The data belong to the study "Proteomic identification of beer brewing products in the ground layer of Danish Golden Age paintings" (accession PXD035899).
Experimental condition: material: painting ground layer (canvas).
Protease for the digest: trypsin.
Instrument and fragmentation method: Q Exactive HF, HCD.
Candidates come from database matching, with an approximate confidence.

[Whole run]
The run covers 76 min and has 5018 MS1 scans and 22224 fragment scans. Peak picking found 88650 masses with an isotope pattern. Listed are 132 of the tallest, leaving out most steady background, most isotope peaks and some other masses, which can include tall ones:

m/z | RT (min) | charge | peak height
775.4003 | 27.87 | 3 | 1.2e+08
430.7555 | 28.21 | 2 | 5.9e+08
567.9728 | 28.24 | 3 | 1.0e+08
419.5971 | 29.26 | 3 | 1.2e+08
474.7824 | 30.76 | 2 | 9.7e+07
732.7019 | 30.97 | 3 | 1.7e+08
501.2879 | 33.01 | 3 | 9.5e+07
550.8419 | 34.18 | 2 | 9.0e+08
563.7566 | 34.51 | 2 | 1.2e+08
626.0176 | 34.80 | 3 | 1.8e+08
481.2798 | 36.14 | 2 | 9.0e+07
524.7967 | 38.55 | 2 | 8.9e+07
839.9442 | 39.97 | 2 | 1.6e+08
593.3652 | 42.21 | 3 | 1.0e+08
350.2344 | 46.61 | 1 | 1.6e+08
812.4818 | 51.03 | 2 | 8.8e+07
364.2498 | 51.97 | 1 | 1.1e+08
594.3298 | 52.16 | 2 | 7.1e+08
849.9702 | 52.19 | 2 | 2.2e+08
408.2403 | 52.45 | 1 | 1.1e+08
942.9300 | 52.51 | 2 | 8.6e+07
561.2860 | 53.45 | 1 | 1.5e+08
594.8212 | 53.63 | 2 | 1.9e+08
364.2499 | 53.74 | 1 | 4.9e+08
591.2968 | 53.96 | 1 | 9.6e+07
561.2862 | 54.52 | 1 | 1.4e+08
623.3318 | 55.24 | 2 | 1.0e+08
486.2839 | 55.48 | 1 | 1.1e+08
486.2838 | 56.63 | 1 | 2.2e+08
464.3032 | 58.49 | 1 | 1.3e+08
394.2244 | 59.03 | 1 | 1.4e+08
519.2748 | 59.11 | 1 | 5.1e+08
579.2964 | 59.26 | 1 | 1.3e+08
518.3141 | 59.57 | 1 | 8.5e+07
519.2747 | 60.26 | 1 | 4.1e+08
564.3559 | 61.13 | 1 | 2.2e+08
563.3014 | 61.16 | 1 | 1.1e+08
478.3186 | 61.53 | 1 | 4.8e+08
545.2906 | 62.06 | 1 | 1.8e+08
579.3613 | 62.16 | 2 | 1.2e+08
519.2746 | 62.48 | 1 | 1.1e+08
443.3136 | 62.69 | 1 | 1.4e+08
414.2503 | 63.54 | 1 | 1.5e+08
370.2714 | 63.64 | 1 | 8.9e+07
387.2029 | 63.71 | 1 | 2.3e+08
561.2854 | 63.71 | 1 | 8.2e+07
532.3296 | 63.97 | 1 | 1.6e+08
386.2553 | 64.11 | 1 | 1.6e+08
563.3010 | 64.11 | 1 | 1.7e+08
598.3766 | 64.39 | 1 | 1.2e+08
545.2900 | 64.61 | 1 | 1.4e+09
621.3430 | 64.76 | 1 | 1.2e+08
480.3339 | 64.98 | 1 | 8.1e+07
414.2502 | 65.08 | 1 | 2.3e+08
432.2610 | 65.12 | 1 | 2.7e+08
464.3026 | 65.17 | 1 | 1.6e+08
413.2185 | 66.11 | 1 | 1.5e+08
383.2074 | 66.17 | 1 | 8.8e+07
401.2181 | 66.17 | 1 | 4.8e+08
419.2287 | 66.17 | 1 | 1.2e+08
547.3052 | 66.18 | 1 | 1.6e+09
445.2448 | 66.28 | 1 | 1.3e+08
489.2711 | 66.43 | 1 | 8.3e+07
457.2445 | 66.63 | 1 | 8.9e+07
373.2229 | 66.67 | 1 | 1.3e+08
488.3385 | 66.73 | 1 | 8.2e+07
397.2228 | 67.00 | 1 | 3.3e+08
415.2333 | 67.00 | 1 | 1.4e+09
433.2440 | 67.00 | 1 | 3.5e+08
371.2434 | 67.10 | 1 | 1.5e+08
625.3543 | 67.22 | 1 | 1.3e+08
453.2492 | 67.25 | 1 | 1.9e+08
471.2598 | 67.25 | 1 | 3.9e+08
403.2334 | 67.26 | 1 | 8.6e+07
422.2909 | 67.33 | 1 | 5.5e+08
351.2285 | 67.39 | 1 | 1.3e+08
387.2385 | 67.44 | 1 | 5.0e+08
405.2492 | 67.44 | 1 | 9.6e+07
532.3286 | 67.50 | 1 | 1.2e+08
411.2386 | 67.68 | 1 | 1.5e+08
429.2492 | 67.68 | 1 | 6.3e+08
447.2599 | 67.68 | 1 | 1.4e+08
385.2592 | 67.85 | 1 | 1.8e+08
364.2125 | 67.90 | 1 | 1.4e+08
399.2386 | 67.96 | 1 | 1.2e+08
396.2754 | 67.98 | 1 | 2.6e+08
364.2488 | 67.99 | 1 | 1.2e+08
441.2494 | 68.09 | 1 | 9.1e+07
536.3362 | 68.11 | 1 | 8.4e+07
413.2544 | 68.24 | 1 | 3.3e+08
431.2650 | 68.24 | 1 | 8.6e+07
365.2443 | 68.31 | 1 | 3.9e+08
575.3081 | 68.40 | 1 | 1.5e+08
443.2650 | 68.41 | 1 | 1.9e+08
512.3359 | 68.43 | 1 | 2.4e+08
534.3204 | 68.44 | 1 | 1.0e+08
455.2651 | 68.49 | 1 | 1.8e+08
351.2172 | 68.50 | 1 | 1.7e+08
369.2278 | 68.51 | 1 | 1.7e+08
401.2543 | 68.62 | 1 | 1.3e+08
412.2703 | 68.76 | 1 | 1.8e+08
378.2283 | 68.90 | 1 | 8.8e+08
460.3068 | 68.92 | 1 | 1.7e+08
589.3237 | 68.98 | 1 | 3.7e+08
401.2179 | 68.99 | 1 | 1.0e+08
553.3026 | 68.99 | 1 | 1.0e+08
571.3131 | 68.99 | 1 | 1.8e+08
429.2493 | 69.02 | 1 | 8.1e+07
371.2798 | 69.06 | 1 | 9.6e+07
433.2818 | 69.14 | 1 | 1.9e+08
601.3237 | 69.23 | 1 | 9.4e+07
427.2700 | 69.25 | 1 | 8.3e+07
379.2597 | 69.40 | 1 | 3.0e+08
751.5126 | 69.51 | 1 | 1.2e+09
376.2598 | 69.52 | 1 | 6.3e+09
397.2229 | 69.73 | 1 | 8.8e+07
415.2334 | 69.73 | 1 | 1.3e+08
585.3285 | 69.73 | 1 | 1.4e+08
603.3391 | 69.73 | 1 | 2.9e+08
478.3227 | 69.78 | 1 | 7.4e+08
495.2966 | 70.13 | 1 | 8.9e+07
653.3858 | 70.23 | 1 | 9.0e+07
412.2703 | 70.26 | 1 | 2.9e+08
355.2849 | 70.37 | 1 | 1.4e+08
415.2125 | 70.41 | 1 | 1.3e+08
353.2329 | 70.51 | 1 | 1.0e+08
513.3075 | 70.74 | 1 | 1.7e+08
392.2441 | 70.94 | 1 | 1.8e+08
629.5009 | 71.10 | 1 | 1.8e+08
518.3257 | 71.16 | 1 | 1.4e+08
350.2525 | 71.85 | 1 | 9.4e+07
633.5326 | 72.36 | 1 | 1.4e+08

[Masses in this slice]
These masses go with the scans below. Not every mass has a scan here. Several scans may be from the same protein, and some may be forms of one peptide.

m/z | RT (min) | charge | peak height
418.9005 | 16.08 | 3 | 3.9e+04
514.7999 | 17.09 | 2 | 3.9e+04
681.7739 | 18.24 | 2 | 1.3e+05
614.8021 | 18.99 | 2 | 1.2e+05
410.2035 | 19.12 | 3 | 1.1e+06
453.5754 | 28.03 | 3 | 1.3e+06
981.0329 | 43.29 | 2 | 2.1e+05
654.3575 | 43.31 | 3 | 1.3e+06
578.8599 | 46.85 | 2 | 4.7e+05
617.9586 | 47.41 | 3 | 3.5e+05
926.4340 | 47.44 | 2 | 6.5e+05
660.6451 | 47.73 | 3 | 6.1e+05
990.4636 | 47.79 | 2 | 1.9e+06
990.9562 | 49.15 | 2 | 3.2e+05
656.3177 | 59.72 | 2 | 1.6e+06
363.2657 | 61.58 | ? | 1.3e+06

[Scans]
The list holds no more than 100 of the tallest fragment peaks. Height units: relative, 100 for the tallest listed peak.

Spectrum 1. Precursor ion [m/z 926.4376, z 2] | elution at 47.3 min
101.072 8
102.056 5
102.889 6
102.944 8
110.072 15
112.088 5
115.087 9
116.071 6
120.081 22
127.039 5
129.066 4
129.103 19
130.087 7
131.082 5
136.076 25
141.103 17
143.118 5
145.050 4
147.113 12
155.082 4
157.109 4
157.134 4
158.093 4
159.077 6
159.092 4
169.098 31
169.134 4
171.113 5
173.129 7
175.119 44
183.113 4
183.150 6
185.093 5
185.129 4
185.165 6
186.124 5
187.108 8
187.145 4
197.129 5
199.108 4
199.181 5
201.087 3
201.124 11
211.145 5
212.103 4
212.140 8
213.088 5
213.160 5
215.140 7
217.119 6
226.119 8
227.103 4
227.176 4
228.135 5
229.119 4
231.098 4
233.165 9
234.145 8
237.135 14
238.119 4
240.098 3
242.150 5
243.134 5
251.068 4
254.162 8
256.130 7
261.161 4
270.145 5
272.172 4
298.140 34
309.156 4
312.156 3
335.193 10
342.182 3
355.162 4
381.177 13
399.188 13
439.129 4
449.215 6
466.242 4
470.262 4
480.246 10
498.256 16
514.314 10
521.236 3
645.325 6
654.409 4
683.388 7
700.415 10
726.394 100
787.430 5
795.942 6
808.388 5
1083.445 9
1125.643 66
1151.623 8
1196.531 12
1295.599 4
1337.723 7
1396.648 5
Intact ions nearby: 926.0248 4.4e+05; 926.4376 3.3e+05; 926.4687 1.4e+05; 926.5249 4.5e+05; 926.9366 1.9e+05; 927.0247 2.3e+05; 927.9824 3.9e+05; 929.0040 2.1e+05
Interpretation: SAPAETVIC[Carbamidomethyl]DYFYTSK (confidence 99%)
Labelled peaks: 147.113 -> y1 | 234.145 -> y2 | 335.193 -> y3 | 498.256 -> y4 | 645.325 -> y5 | 808.388 -> y6 | 1083.445 -> y8 | 1196.531 -> y9 | 1295.599 -> y10 | 1396.648 -> y11 | 159.077 -> b2 | 256.130 -> b3 | 129.103 -> y1-18 | 130.087 -> y1-17 | 217.119 -> y2-17 | 480.246 -> y4-18 | 238.119 -> b3-18 | 309.156 -> b4-18 | 131.082 -> a2 | 228.135 -> a3 | 298.140 -> int PAE | 399.188 -> int PAET | 439.129 -> int C[Carbamidomethyl]DY | 102.056 -> immonium E | 120.081 -> immonium F | 136.076 -> immonium Y

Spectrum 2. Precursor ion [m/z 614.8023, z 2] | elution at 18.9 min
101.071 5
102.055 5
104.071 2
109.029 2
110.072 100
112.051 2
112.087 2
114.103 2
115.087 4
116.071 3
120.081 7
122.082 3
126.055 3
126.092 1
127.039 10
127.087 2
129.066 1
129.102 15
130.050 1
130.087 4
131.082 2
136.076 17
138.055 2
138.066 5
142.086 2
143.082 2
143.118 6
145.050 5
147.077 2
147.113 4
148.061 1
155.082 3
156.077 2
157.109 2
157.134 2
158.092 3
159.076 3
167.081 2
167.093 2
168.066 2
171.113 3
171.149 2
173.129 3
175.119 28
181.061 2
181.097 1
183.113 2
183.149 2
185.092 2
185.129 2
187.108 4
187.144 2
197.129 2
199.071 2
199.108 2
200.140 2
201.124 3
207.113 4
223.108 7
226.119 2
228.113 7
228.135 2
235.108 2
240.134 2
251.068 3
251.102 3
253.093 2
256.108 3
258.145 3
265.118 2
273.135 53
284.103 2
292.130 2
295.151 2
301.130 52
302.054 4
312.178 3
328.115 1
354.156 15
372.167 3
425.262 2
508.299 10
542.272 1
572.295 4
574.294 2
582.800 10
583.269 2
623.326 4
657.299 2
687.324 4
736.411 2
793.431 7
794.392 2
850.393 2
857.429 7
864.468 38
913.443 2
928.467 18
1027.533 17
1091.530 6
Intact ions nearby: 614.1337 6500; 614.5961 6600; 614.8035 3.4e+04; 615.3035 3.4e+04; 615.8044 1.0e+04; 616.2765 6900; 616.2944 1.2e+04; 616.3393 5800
Interpretation: HYAGIDM[Oxidation]LHR (confidence 99%)
Labelled peaks: 175.119 -> y1 | 312.178 -> y2 | 425.262 -> y3 | 572.295 -> y4 | 687.324 -> y5 | 857.429 -> y7 | 928.467 -> y8 | 1091.530 -> y9 | 301.130 -> b2 | 372.167 -> b3 | 542.272 -> b5 | 657.299 -> b6 | 157.109 -> y1-18 | 158.092 -> y1-17 | 295.151 -> y2-17 | 508.299 -> y4-64 | 623.326 -> y5-64 | 736.411 -> y6-64 | 793.431 -> y7-64 | 864.468 -> y8-64 | 1027.533 -> y9-64 | 354.156 -> b3-18 | 273.135 -> a2 | 582.800 -> precursor-64^2 | 101.071 -> int AG-28 | 129.066 -> int AG | 143.118 -> int GI-28 | 171.113 -> int GI | 207.113 -> int YA-28 | 235.108 -> int YA | 292.130 -> int YAG | 110.072 -> immonium H | 112.087 -> immonium R-17 | 136.076 -> immonium Y

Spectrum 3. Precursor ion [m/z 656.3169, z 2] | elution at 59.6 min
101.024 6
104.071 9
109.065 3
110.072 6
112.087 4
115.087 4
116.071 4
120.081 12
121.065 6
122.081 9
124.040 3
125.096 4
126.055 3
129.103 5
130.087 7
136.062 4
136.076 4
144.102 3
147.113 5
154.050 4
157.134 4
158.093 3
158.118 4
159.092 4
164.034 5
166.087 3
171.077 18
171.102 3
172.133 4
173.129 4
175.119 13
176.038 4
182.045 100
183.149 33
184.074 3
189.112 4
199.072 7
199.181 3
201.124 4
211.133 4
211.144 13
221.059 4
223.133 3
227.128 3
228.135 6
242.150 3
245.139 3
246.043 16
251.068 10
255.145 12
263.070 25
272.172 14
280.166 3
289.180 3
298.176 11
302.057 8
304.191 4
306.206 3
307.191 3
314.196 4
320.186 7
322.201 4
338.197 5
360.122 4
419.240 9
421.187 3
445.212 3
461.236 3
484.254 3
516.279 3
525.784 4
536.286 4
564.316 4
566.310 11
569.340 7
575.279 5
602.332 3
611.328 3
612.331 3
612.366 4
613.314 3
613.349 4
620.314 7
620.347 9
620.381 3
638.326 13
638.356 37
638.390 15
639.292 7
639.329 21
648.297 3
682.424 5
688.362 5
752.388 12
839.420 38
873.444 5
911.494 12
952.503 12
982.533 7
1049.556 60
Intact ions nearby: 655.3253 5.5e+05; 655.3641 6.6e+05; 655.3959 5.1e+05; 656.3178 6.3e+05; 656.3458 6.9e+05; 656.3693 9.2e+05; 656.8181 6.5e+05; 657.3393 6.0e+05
Interpretation: DM[Oxidation]PLSWFFPR (confidence 99%)
Labelled peaks: 175.119 -> y1 | 272.172 -> y2 | 419.240 -> y3 | 566.310 -> y4 | 752.388 -> y5 | 839.420 -> y6 | 952.503 -> y7 | 1049.556 -> y8 | 263.070 -> b2 | 360.122 -> b3 | 158.093 -> y1-17 | 255.145 -> y2-17 | 516.279 -> y8-18^2 | 199.072 -> b2-64 | 280.166 -> int PLS-18 | 298.176 -> int PLS | 421.187 -> int SWF | 445.212 -> int M[Oxidation]PLS | 484.254 -> int PLSW | 112.087 -> immonium R-17 | 120.081 -> immonium F | 159.092 -> immonium W

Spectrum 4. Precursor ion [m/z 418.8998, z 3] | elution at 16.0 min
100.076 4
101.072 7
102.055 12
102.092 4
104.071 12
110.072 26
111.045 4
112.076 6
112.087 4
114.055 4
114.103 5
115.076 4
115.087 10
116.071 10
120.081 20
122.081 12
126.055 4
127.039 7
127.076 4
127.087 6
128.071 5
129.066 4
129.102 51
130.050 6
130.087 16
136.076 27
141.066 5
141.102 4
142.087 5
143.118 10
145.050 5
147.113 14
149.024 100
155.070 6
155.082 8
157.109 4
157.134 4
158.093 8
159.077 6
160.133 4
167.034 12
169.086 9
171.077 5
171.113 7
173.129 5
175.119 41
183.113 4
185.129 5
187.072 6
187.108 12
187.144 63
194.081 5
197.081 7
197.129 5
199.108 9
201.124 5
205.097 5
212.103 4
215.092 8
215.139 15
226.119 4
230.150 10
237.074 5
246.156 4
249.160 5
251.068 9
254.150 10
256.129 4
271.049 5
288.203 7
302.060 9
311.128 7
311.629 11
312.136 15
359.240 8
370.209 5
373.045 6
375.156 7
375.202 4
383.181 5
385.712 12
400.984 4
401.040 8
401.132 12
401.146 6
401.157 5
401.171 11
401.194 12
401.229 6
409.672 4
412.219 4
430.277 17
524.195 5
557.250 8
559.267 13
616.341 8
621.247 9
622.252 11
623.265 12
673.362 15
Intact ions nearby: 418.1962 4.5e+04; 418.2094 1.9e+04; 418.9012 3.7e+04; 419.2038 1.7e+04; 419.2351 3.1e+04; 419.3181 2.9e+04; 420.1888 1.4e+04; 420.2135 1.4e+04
Interpretation: unassigned

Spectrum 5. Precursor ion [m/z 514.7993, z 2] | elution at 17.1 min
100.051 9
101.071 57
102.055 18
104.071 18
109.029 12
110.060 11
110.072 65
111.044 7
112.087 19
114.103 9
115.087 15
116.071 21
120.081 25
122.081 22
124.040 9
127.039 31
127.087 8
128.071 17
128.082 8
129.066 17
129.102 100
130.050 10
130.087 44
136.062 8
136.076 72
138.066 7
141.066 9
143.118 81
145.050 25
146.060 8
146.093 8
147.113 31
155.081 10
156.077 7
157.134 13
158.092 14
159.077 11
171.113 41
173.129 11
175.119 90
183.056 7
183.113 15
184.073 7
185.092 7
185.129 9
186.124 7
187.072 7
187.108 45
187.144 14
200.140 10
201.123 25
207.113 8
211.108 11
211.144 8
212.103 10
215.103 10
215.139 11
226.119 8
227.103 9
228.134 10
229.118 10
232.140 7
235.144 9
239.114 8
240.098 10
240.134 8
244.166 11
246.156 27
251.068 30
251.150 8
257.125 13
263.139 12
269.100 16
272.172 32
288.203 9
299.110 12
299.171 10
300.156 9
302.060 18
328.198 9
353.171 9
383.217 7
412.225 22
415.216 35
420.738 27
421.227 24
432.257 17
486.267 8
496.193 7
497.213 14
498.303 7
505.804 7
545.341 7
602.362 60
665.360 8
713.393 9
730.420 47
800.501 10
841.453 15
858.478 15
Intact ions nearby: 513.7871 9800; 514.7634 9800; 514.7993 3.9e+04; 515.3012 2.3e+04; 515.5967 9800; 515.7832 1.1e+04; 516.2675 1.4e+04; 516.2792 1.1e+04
Interpretation: GLQQGLK[Carboxymethyl]AR (confidence 75%) / other (confidence 25%)
Labelled peaks: 175.119 -> y1 | 246.156 -> y2 | 432.257 -> y3 | 545.341 -> y4 | 602.362 -> y5 | 730.420 -> y6 | 858.478 -> y7 | 171.113 -> b2 | 299.171 -> b3 | 158.092 -> y1-17 | 713.393 -> y6-17 | 841.453 -> y7-17 | 421.227 -> y7-17^2 | 383.217 -> b7-18^2 | 143.118 -> a2 | 101.071 -> immonium Q | 112.087 -> immonium R-17

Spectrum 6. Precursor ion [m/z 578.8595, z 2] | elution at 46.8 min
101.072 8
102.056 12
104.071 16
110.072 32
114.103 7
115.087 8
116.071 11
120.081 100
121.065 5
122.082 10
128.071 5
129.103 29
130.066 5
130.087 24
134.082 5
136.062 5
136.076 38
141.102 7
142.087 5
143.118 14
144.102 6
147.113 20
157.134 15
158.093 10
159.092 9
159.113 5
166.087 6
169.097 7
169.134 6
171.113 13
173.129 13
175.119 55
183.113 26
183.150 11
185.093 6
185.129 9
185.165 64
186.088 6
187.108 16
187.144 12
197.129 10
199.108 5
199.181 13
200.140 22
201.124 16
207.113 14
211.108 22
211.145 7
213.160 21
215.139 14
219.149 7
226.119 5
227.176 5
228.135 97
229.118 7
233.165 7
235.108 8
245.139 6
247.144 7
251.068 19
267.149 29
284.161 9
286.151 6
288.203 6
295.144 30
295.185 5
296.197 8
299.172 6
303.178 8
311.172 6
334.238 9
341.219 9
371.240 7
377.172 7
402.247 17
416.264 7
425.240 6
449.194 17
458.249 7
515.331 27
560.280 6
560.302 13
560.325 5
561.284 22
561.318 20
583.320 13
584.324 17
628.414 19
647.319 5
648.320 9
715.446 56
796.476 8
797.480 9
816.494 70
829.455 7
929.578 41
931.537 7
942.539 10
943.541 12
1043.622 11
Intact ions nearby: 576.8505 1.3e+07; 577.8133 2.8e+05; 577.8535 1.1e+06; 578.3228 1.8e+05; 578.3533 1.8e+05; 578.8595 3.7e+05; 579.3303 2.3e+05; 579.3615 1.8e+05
Interpretation: LNLTSILVQR (confidence 99%)
Labelled peaks: 175.119 -> y1 | 303.178 -> y2 | 402.247 -> y3 | 515.331 -> y4 | 628.414 -> y5 | 715.446 -> y6 | 816.494 -> y7 | 929.578 -> y8 | 1043.622 -> y9 | 228.135 -> b2 | 341.219 -> b3 | 158.093 -> y1-17 | 286.151 -> y2-17 | 211.108 -> b2-17 | 425.240 -> b4-17 | 200.140 -> a2 | 101.072 -> immonium Q

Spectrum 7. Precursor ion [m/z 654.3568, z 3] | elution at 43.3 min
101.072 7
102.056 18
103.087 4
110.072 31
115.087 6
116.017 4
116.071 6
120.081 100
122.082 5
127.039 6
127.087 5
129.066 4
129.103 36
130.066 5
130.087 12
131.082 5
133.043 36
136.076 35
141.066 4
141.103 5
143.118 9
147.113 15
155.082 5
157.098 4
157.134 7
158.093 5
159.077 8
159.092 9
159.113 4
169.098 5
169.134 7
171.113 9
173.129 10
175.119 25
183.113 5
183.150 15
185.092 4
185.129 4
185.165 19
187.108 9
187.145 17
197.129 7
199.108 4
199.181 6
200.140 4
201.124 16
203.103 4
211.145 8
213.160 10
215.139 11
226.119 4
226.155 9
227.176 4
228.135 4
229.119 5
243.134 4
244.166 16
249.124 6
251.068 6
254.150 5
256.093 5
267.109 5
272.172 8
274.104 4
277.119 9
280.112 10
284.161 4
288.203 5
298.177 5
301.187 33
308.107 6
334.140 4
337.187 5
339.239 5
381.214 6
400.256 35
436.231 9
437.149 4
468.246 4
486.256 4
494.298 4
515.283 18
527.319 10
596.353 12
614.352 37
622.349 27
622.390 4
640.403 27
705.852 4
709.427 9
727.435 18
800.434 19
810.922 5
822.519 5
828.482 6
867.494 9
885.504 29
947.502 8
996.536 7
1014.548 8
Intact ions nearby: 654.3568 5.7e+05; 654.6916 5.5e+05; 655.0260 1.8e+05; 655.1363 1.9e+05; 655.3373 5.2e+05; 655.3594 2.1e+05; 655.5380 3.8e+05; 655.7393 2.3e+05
Interpretation: KPLSTIC[Carbamidomethyl]FEGTIVDVGPK (confidence 99%)
Labelled peaks: 147.113 -> y1 | 244.166 -> y2 | 301.187 -> y3 | 400.256 -> y4 | 515.283 -> y5 | 614.352 -> y6 | 727.435 -> y7 | 828.482 -> y8 | 885.504 -> y9 | 1014.548 -> y10 | 226.155 -> b2 | 339.239 -> b3 | 527.319 -> b5 | 640.403 -> b6 | 800.434 -> b7 | 947.502 -> b8 | 129.103 -> y1-18 | 130.087 -> y1-17 | 284.161 -> y3-17 | 709.427 -> y7-18 | 867.494 -> y9-18 | 996.536 -> y10-18 | 622.390 -> b6-18 | 254.150 -> int VGP | 298.177 -> int PLS | 334.140 -> int FEG | 437.149 -> int C[Carbamidomethyl]FE | 102.056 -> immonium E | 120.081 -> immonium F | 133.043 -> immonium C(cam)

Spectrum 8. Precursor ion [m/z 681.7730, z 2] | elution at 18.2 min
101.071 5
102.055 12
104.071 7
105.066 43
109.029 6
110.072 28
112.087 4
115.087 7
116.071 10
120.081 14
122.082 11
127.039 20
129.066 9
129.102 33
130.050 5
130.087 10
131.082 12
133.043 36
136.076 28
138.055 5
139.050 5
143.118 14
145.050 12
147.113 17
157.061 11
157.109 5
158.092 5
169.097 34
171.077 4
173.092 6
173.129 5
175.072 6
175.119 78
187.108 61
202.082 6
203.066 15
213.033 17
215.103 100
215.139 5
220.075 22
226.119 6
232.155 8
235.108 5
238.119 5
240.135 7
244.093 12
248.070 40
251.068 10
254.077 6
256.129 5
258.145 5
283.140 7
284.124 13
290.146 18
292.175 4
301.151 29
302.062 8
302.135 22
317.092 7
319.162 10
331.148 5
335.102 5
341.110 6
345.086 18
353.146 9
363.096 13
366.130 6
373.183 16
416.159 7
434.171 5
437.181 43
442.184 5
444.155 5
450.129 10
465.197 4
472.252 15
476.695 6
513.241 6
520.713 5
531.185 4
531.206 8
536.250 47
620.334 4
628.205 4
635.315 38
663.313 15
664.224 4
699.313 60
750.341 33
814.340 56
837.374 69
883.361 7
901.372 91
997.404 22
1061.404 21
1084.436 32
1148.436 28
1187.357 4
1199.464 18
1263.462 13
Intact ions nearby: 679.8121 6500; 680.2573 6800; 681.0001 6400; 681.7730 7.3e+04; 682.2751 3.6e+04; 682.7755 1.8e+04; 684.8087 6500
Interpretation: VDSC[Carbamidomethyl]SDYVM[Oxidation]DR (confidence 99%)
Labelled peaks: 175.119 -> y1 | 290.146 -> y2 | 437.181 -> y3 | 536.250 -> y4 | 699.313 -> y5 | 814.340 -> y6 | 901.372 -> y7 | 1061.404 -> y8 | 531.206 -> y8^2 | 1148.436 -> y9 | 1263.462 -> y10 | 215.103 -> b2 | 302.135 -> b3 | 664.224 -> b6 | 157.109 -> y1-18 | 158.092 -> y1-17 | 373.183 -> y3-64 | 472.252 -> y4-64 | 635.315 -> y5-64 | 750.341 -> y6-64 | 837.374 -> y7-64 | 883.361 -> y7-18 | 442.184 -> y7-18^2 | 997.404 -> y8-64 | 1084.436 -> y9-64 | 1199.464 -> y10-64 | 284.124 -> b3-18 | 444.155 -> b4-18 | 531.185 -> b5-18 | 187.108 -> a2 | 175.072 -> int DS-28 | 203.066 -> int DS | 220.075 -> int SC[Carbamidomethyl]-28 | 248.070 -> int SC[Carbamidomethyl] | 317.092 -> int SC[Carbamidomethyl]S-18 | 335.102 -> int SC[Carbamidomethyl]S | 345.086 -> int DSC[Carbamidomethyl]-18 | 363.096 -> int DSC[Carbamidomethyl] | 366.130 -> int SDY | 450.129 -> int DSC[Carbamidomethyl]S | 465.197 -> int SDYV | 112.087 -> immonium R-17 | 133.043 -> immonium C(cam) | 136.076 -> immonium Y

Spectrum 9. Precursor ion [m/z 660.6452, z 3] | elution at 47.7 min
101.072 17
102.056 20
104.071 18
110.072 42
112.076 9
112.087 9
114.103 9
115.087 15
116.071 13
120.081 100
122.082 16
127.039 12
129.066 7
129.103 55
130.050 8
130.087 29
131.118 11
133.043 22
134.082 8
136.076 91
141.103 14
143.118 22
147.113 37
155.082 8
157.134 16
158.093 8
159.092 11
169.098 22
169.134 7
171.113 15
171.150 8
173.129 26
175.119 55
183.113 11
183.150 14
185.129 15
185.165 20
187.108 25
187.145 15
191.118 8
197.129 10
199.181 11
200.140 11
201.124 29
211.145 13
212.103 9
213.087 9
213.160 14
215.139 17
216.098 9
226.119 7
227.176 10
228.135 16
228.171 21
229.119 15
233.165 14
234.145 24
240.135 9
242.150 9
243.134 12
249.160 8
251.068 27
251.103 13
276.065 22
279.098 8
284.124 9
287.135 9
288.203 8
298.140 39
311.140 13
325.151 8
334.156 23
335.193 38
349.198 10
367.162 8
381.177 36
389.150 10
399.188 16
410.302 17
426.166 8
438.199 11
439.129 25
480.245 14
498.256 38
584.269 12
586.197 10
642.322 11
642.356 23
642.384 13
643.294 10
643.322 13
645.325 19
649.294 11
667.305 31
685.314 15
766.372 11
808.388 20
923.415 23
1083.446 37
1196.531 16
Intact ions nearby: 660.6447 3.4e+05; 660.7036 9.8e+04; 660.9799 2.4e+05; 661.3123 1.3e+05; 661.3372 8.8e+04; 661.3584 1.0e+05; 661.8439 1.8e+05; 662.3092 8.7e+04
Compared with scan 1, this peptide measures about 128.05 Da heavier. Recurring here: scan 1's y1, y2, y3, y4, y5, y6, y8 and y9. Moved by the same mass: scan 1's b2 to 287.135 (b3 here).
Interpretation: QSAPAETVIC[Carbamidomethyl]DYFYTSK (confidence 99%)
Labelled peaks: 147.113 -> y1 | 234.145 -> y2 | 335.193 -> y3 | 498.256 -> y4 | 645.325 -> y5 | 808.388 -> y6 | 923.415 -> y7 | 1083.446 -> y8 | 1196.531 -> y9 | 216.098 -> b2 | 287.135 -> b3 | 584.269 -> b6 | 685.314 -> b7 | 129.103 -> y1-18 | 130.087 -> y1-17 | 159.092 -> y3-18^2 | 480.245 -> y4-18 | 367.162 -> b4-17 | 438.199 -> b5-17 | 667.305 -> b7-18 | 766.372 -> b8-18 | 101.072 -> a1 | 240.135 -> int APA | 298.140 -> int PAE | 389.150 -> int IC[Carbamidomethyl]D | 399.188 -> int PAET | 426.166 -> int DYF | 439.129 -> int C[Carbamidomethyl]DY | 586.197 -> int C[Carbamidomethyl]DYF | 102.056 -> immonium E | 120.081 -> immonium F | 133.043 -> immonium C(cam) | 136.076 -> immonium Y

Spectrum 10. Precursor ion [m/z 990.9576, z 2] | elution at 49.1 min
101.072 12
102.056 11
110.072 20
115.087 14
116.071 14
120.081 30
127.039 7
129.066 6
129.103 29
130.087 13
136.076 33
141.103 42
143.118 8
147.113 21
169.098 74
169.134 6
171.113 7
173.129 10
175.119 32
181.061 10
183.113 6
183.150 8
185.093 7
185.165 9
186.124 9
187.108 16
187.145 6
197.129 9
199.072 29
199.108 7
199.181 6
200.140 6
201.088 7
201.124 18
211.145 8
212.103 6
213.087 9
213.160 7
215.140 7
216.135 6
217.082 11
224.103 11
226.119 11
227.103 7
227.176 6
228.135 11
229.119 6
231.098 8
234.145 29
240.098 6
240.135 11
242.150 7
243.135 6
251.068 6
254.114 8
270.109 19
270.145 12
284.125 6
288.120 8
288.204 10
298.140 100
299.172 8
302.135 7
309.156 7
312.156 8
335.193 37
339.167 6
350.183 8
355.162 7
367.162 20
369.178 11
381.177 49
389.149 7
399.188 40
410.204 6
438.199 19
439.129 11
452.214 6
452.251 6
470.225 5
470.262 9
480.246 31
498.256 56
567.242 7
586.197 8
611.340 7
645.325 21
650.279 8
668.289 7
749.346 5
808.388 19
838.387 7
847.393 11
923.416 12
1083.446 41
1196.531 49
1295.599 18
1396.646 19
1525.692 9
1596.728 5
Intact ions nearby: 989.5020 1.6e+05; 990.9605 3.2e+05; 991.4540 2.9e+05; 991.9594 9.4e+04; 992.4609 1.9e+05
Against scan 9, the neutral mass is about 0.99 Da heavier. The peaks in common include that scan's y2, y3, y4, y5, y6, y7, y8 and y9. Shifted by that mass: that scan's b2 to 217.082, b3 to 288.120.
Interpretation: Q[Deamidated]SAPAETVIC[Carbamidomethyl]DYFYTSK (confidence 99%)
Labelled peaks: 147.113 -> y1 | 234.145 -> y2 | 335.193 -> y3 | 498.256 -> y4 | 645.325 -> y5 | 808.388 -> y6 | 923.416 -> y7 | 1083.446 -> y8 | 1196.531 -> y9 | 1295.599 -> y10 | 1396.646 -> y11 | 1525.692 -> y12 | 1596.728 -> y13 | 847.393 -> y14^2 | 217.082 -> b2 | 288.120 -> b3 | 129.103 -> y1-18 | 130.087 -> y1-17 | 216.135 -> y2-18 | 480.246 -> y4-18 | 838.387 -> y14-18^2 | 199.072 -> b2-18 | 270.109 -> b3-18 | 367.162 -> b4-18 | 438.199 -> b5-18 | 567.242 -> b6-18 | 668.289 -> b7-18 | 102.056 -> a1 | 240.135 -> int APA | 284.125 -> int AET-18 | 298.140 -> int PAE | 302.135 -> int AET | 369.178 -> int APAE | 389.149 -> int IC[Carbamidomethyl]D | 399.188 -> int PAET | 439.129 -> int C[Carbamidomethyl]DY | 586.197 -> int C[Carbamidomethyl]DYF | 611.340 -> int PAETVI | 120.081 -> immonium F | 136.076 -> immonium Y

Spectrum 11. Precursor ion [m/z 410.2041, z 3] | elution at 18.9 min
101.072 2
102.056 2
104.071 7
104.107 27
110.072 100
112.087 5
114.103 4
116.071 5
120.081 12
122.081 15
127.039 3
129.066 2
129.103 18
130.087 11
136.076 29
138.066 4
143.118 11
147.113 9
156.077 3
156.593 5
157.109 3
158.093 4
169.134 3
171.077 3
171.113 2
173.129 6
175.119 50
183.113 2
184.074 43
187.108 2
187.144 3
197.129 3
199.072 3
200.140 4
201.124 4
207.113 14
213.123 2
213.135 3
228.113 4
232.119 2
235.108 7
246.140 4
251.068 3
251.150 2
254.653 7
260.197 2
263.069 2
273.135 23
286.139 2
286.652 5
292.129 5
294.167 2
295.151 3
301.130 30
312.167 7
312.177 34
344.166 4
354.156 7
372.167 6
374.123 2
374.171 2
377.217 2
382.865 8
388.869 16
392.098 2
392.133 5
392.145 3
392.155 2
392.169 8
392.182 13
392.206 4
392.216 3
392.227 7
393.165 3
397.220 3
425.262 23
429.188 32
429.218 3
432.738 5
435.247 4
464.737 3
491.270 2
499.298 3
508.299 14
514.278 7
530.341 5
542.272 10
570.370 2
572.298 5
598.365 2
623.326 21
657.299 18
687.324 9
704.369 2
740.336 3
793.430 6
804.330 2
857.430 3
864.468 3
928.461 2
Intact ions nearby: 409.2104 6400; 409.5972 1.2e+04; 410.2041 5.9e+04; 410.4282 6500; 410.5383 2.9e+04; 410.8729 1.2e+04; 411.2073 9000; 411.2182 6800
Same neutral mass as scan 2, at another charge and at about the same time. Recurring here: scan 2's b6, y1, y2, y3, y4, y5, y7 and y8.
Interpretation: HYAGIDM[Oxidation]LHR (confidence 99%)
Labelled peaks: 175.119 -> y1 | 312.177 -> y2 | 156.593 -> y2^2 | 425.262 -> y3 | 213.135 -> y3^2 | 572.298 -> y4 | 286.652 -> y4^2 | 687.324 -> y5 | 344.166 -> y5^2 | 857.430 -> y7 | 429.218 -> y7^2 | 928.461 -> y8 | 464.737 -> y8^2 | 301.130 -> b2 | 372.167 -> b3 | 429.188 -> b4 | 542.272 -> b5 | 657.299 -> b6 | 804.330 -> b7 | 157.109 -> y1-18 | 158.093 -> y1-17 | 294.167 -> y2-18 | 295.151 -> y2-17 | 508.299 -> y4-64 | 254.653 -> y4-64^2 | 623.326 -> y5-64 | 312.167 -> y5-64^2 | 793.430 -> y7-64 | 397.220 -> y7-64^2 | 864.468 -> y8-64 | 432.738 -> y8-64^2 | 354.156 -> b3-18 | 740.336 -> b7-64 | 273.135 -> a2 | 514.278 -> a5 | 388.869 -> precursor-64^3 | 101.072 -> int AG-28 | 129.066 -> int AG | 143.118 -> int GI-28 | 171.113 -> int GI | 207.113 -> int YA-28 | 235.108 -> int YA | 251.150 -> int LH | 263.069 -> int DM[Oxidation] | 286.139 -> int GID | 292.129 -> int YAG | 110.072 -> immonium H | 112.087 -> immonium R-17 | 136.076 -> immonium Y

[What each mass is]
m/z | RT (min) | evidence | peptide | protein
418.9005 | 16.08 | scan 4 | unknown | -
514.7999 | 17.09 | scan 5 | GLQQGLK[Carboxymethyl]AR (uncertain) | a variant or close relative of Gsp1B, if the peptide is right
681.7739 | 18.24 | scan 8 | VDSC[Carbamidomethyl]SDYVM[Oxidation]DR | a variant or close relative of Gsp1B
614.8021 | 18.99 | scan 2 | HYAGIDM[Oxidation]LHR | ZPS1
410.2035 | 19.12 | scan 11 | HYAGIDM[Oxidation]LHR | ZPS1
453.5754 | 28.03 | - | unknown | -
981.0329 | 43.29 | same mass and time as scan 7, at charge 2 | KPLSTIC[Carbamidomethyl]FEGTIVDVGPK | ZPS1
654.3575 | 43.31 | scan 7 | KPLSTIC[Carbamidomethyl]FEGTIVDVGPK | ZPS1
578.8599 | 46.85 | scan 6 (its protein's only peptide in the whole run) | LNLTSILVQR | COX2 (rests on one peptide)
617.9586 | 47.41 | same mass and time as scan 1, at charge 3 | SAPAETVIC[Carbamidomethyl]DYFYTSK | ZPS1
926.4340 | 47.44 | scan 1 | SAPAETVIC[Carbamidomethyl]DYFYTSK | ZPS1
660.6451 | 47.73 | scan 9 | QSAPAETVIC[Carbamidomethyl]DYFYTSK | ZPS1
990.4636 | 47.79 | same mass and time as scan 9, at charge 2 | QSAPAETVIC[Carbamidomethyl]DYFYTSK | ZPS1
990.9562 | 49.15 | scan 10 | Q[Deamidated]SAPAETVIC[Carbamidomethyl]DYFYTSK | ZPS1
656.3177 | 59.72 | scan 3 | DM[Oxidation]PLSWFFPR | a variant or close relative of Gsp1B
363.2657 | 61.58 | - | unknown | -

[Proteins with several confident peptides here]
- Scans 1, 2, 7, 9, 10 and 11: 4 peptides of Protein ZPS1 (ZPS1, Q12512, Saccharomyces cerevisiae). These scans cover residues 143-187 of its 249 residues.
- Scans 3 and 8: 2 peptides of Grain softness protein (Gsp1B, Q43659, Triticum aestivum) or of its close relatives. Scan 5 may belong here too.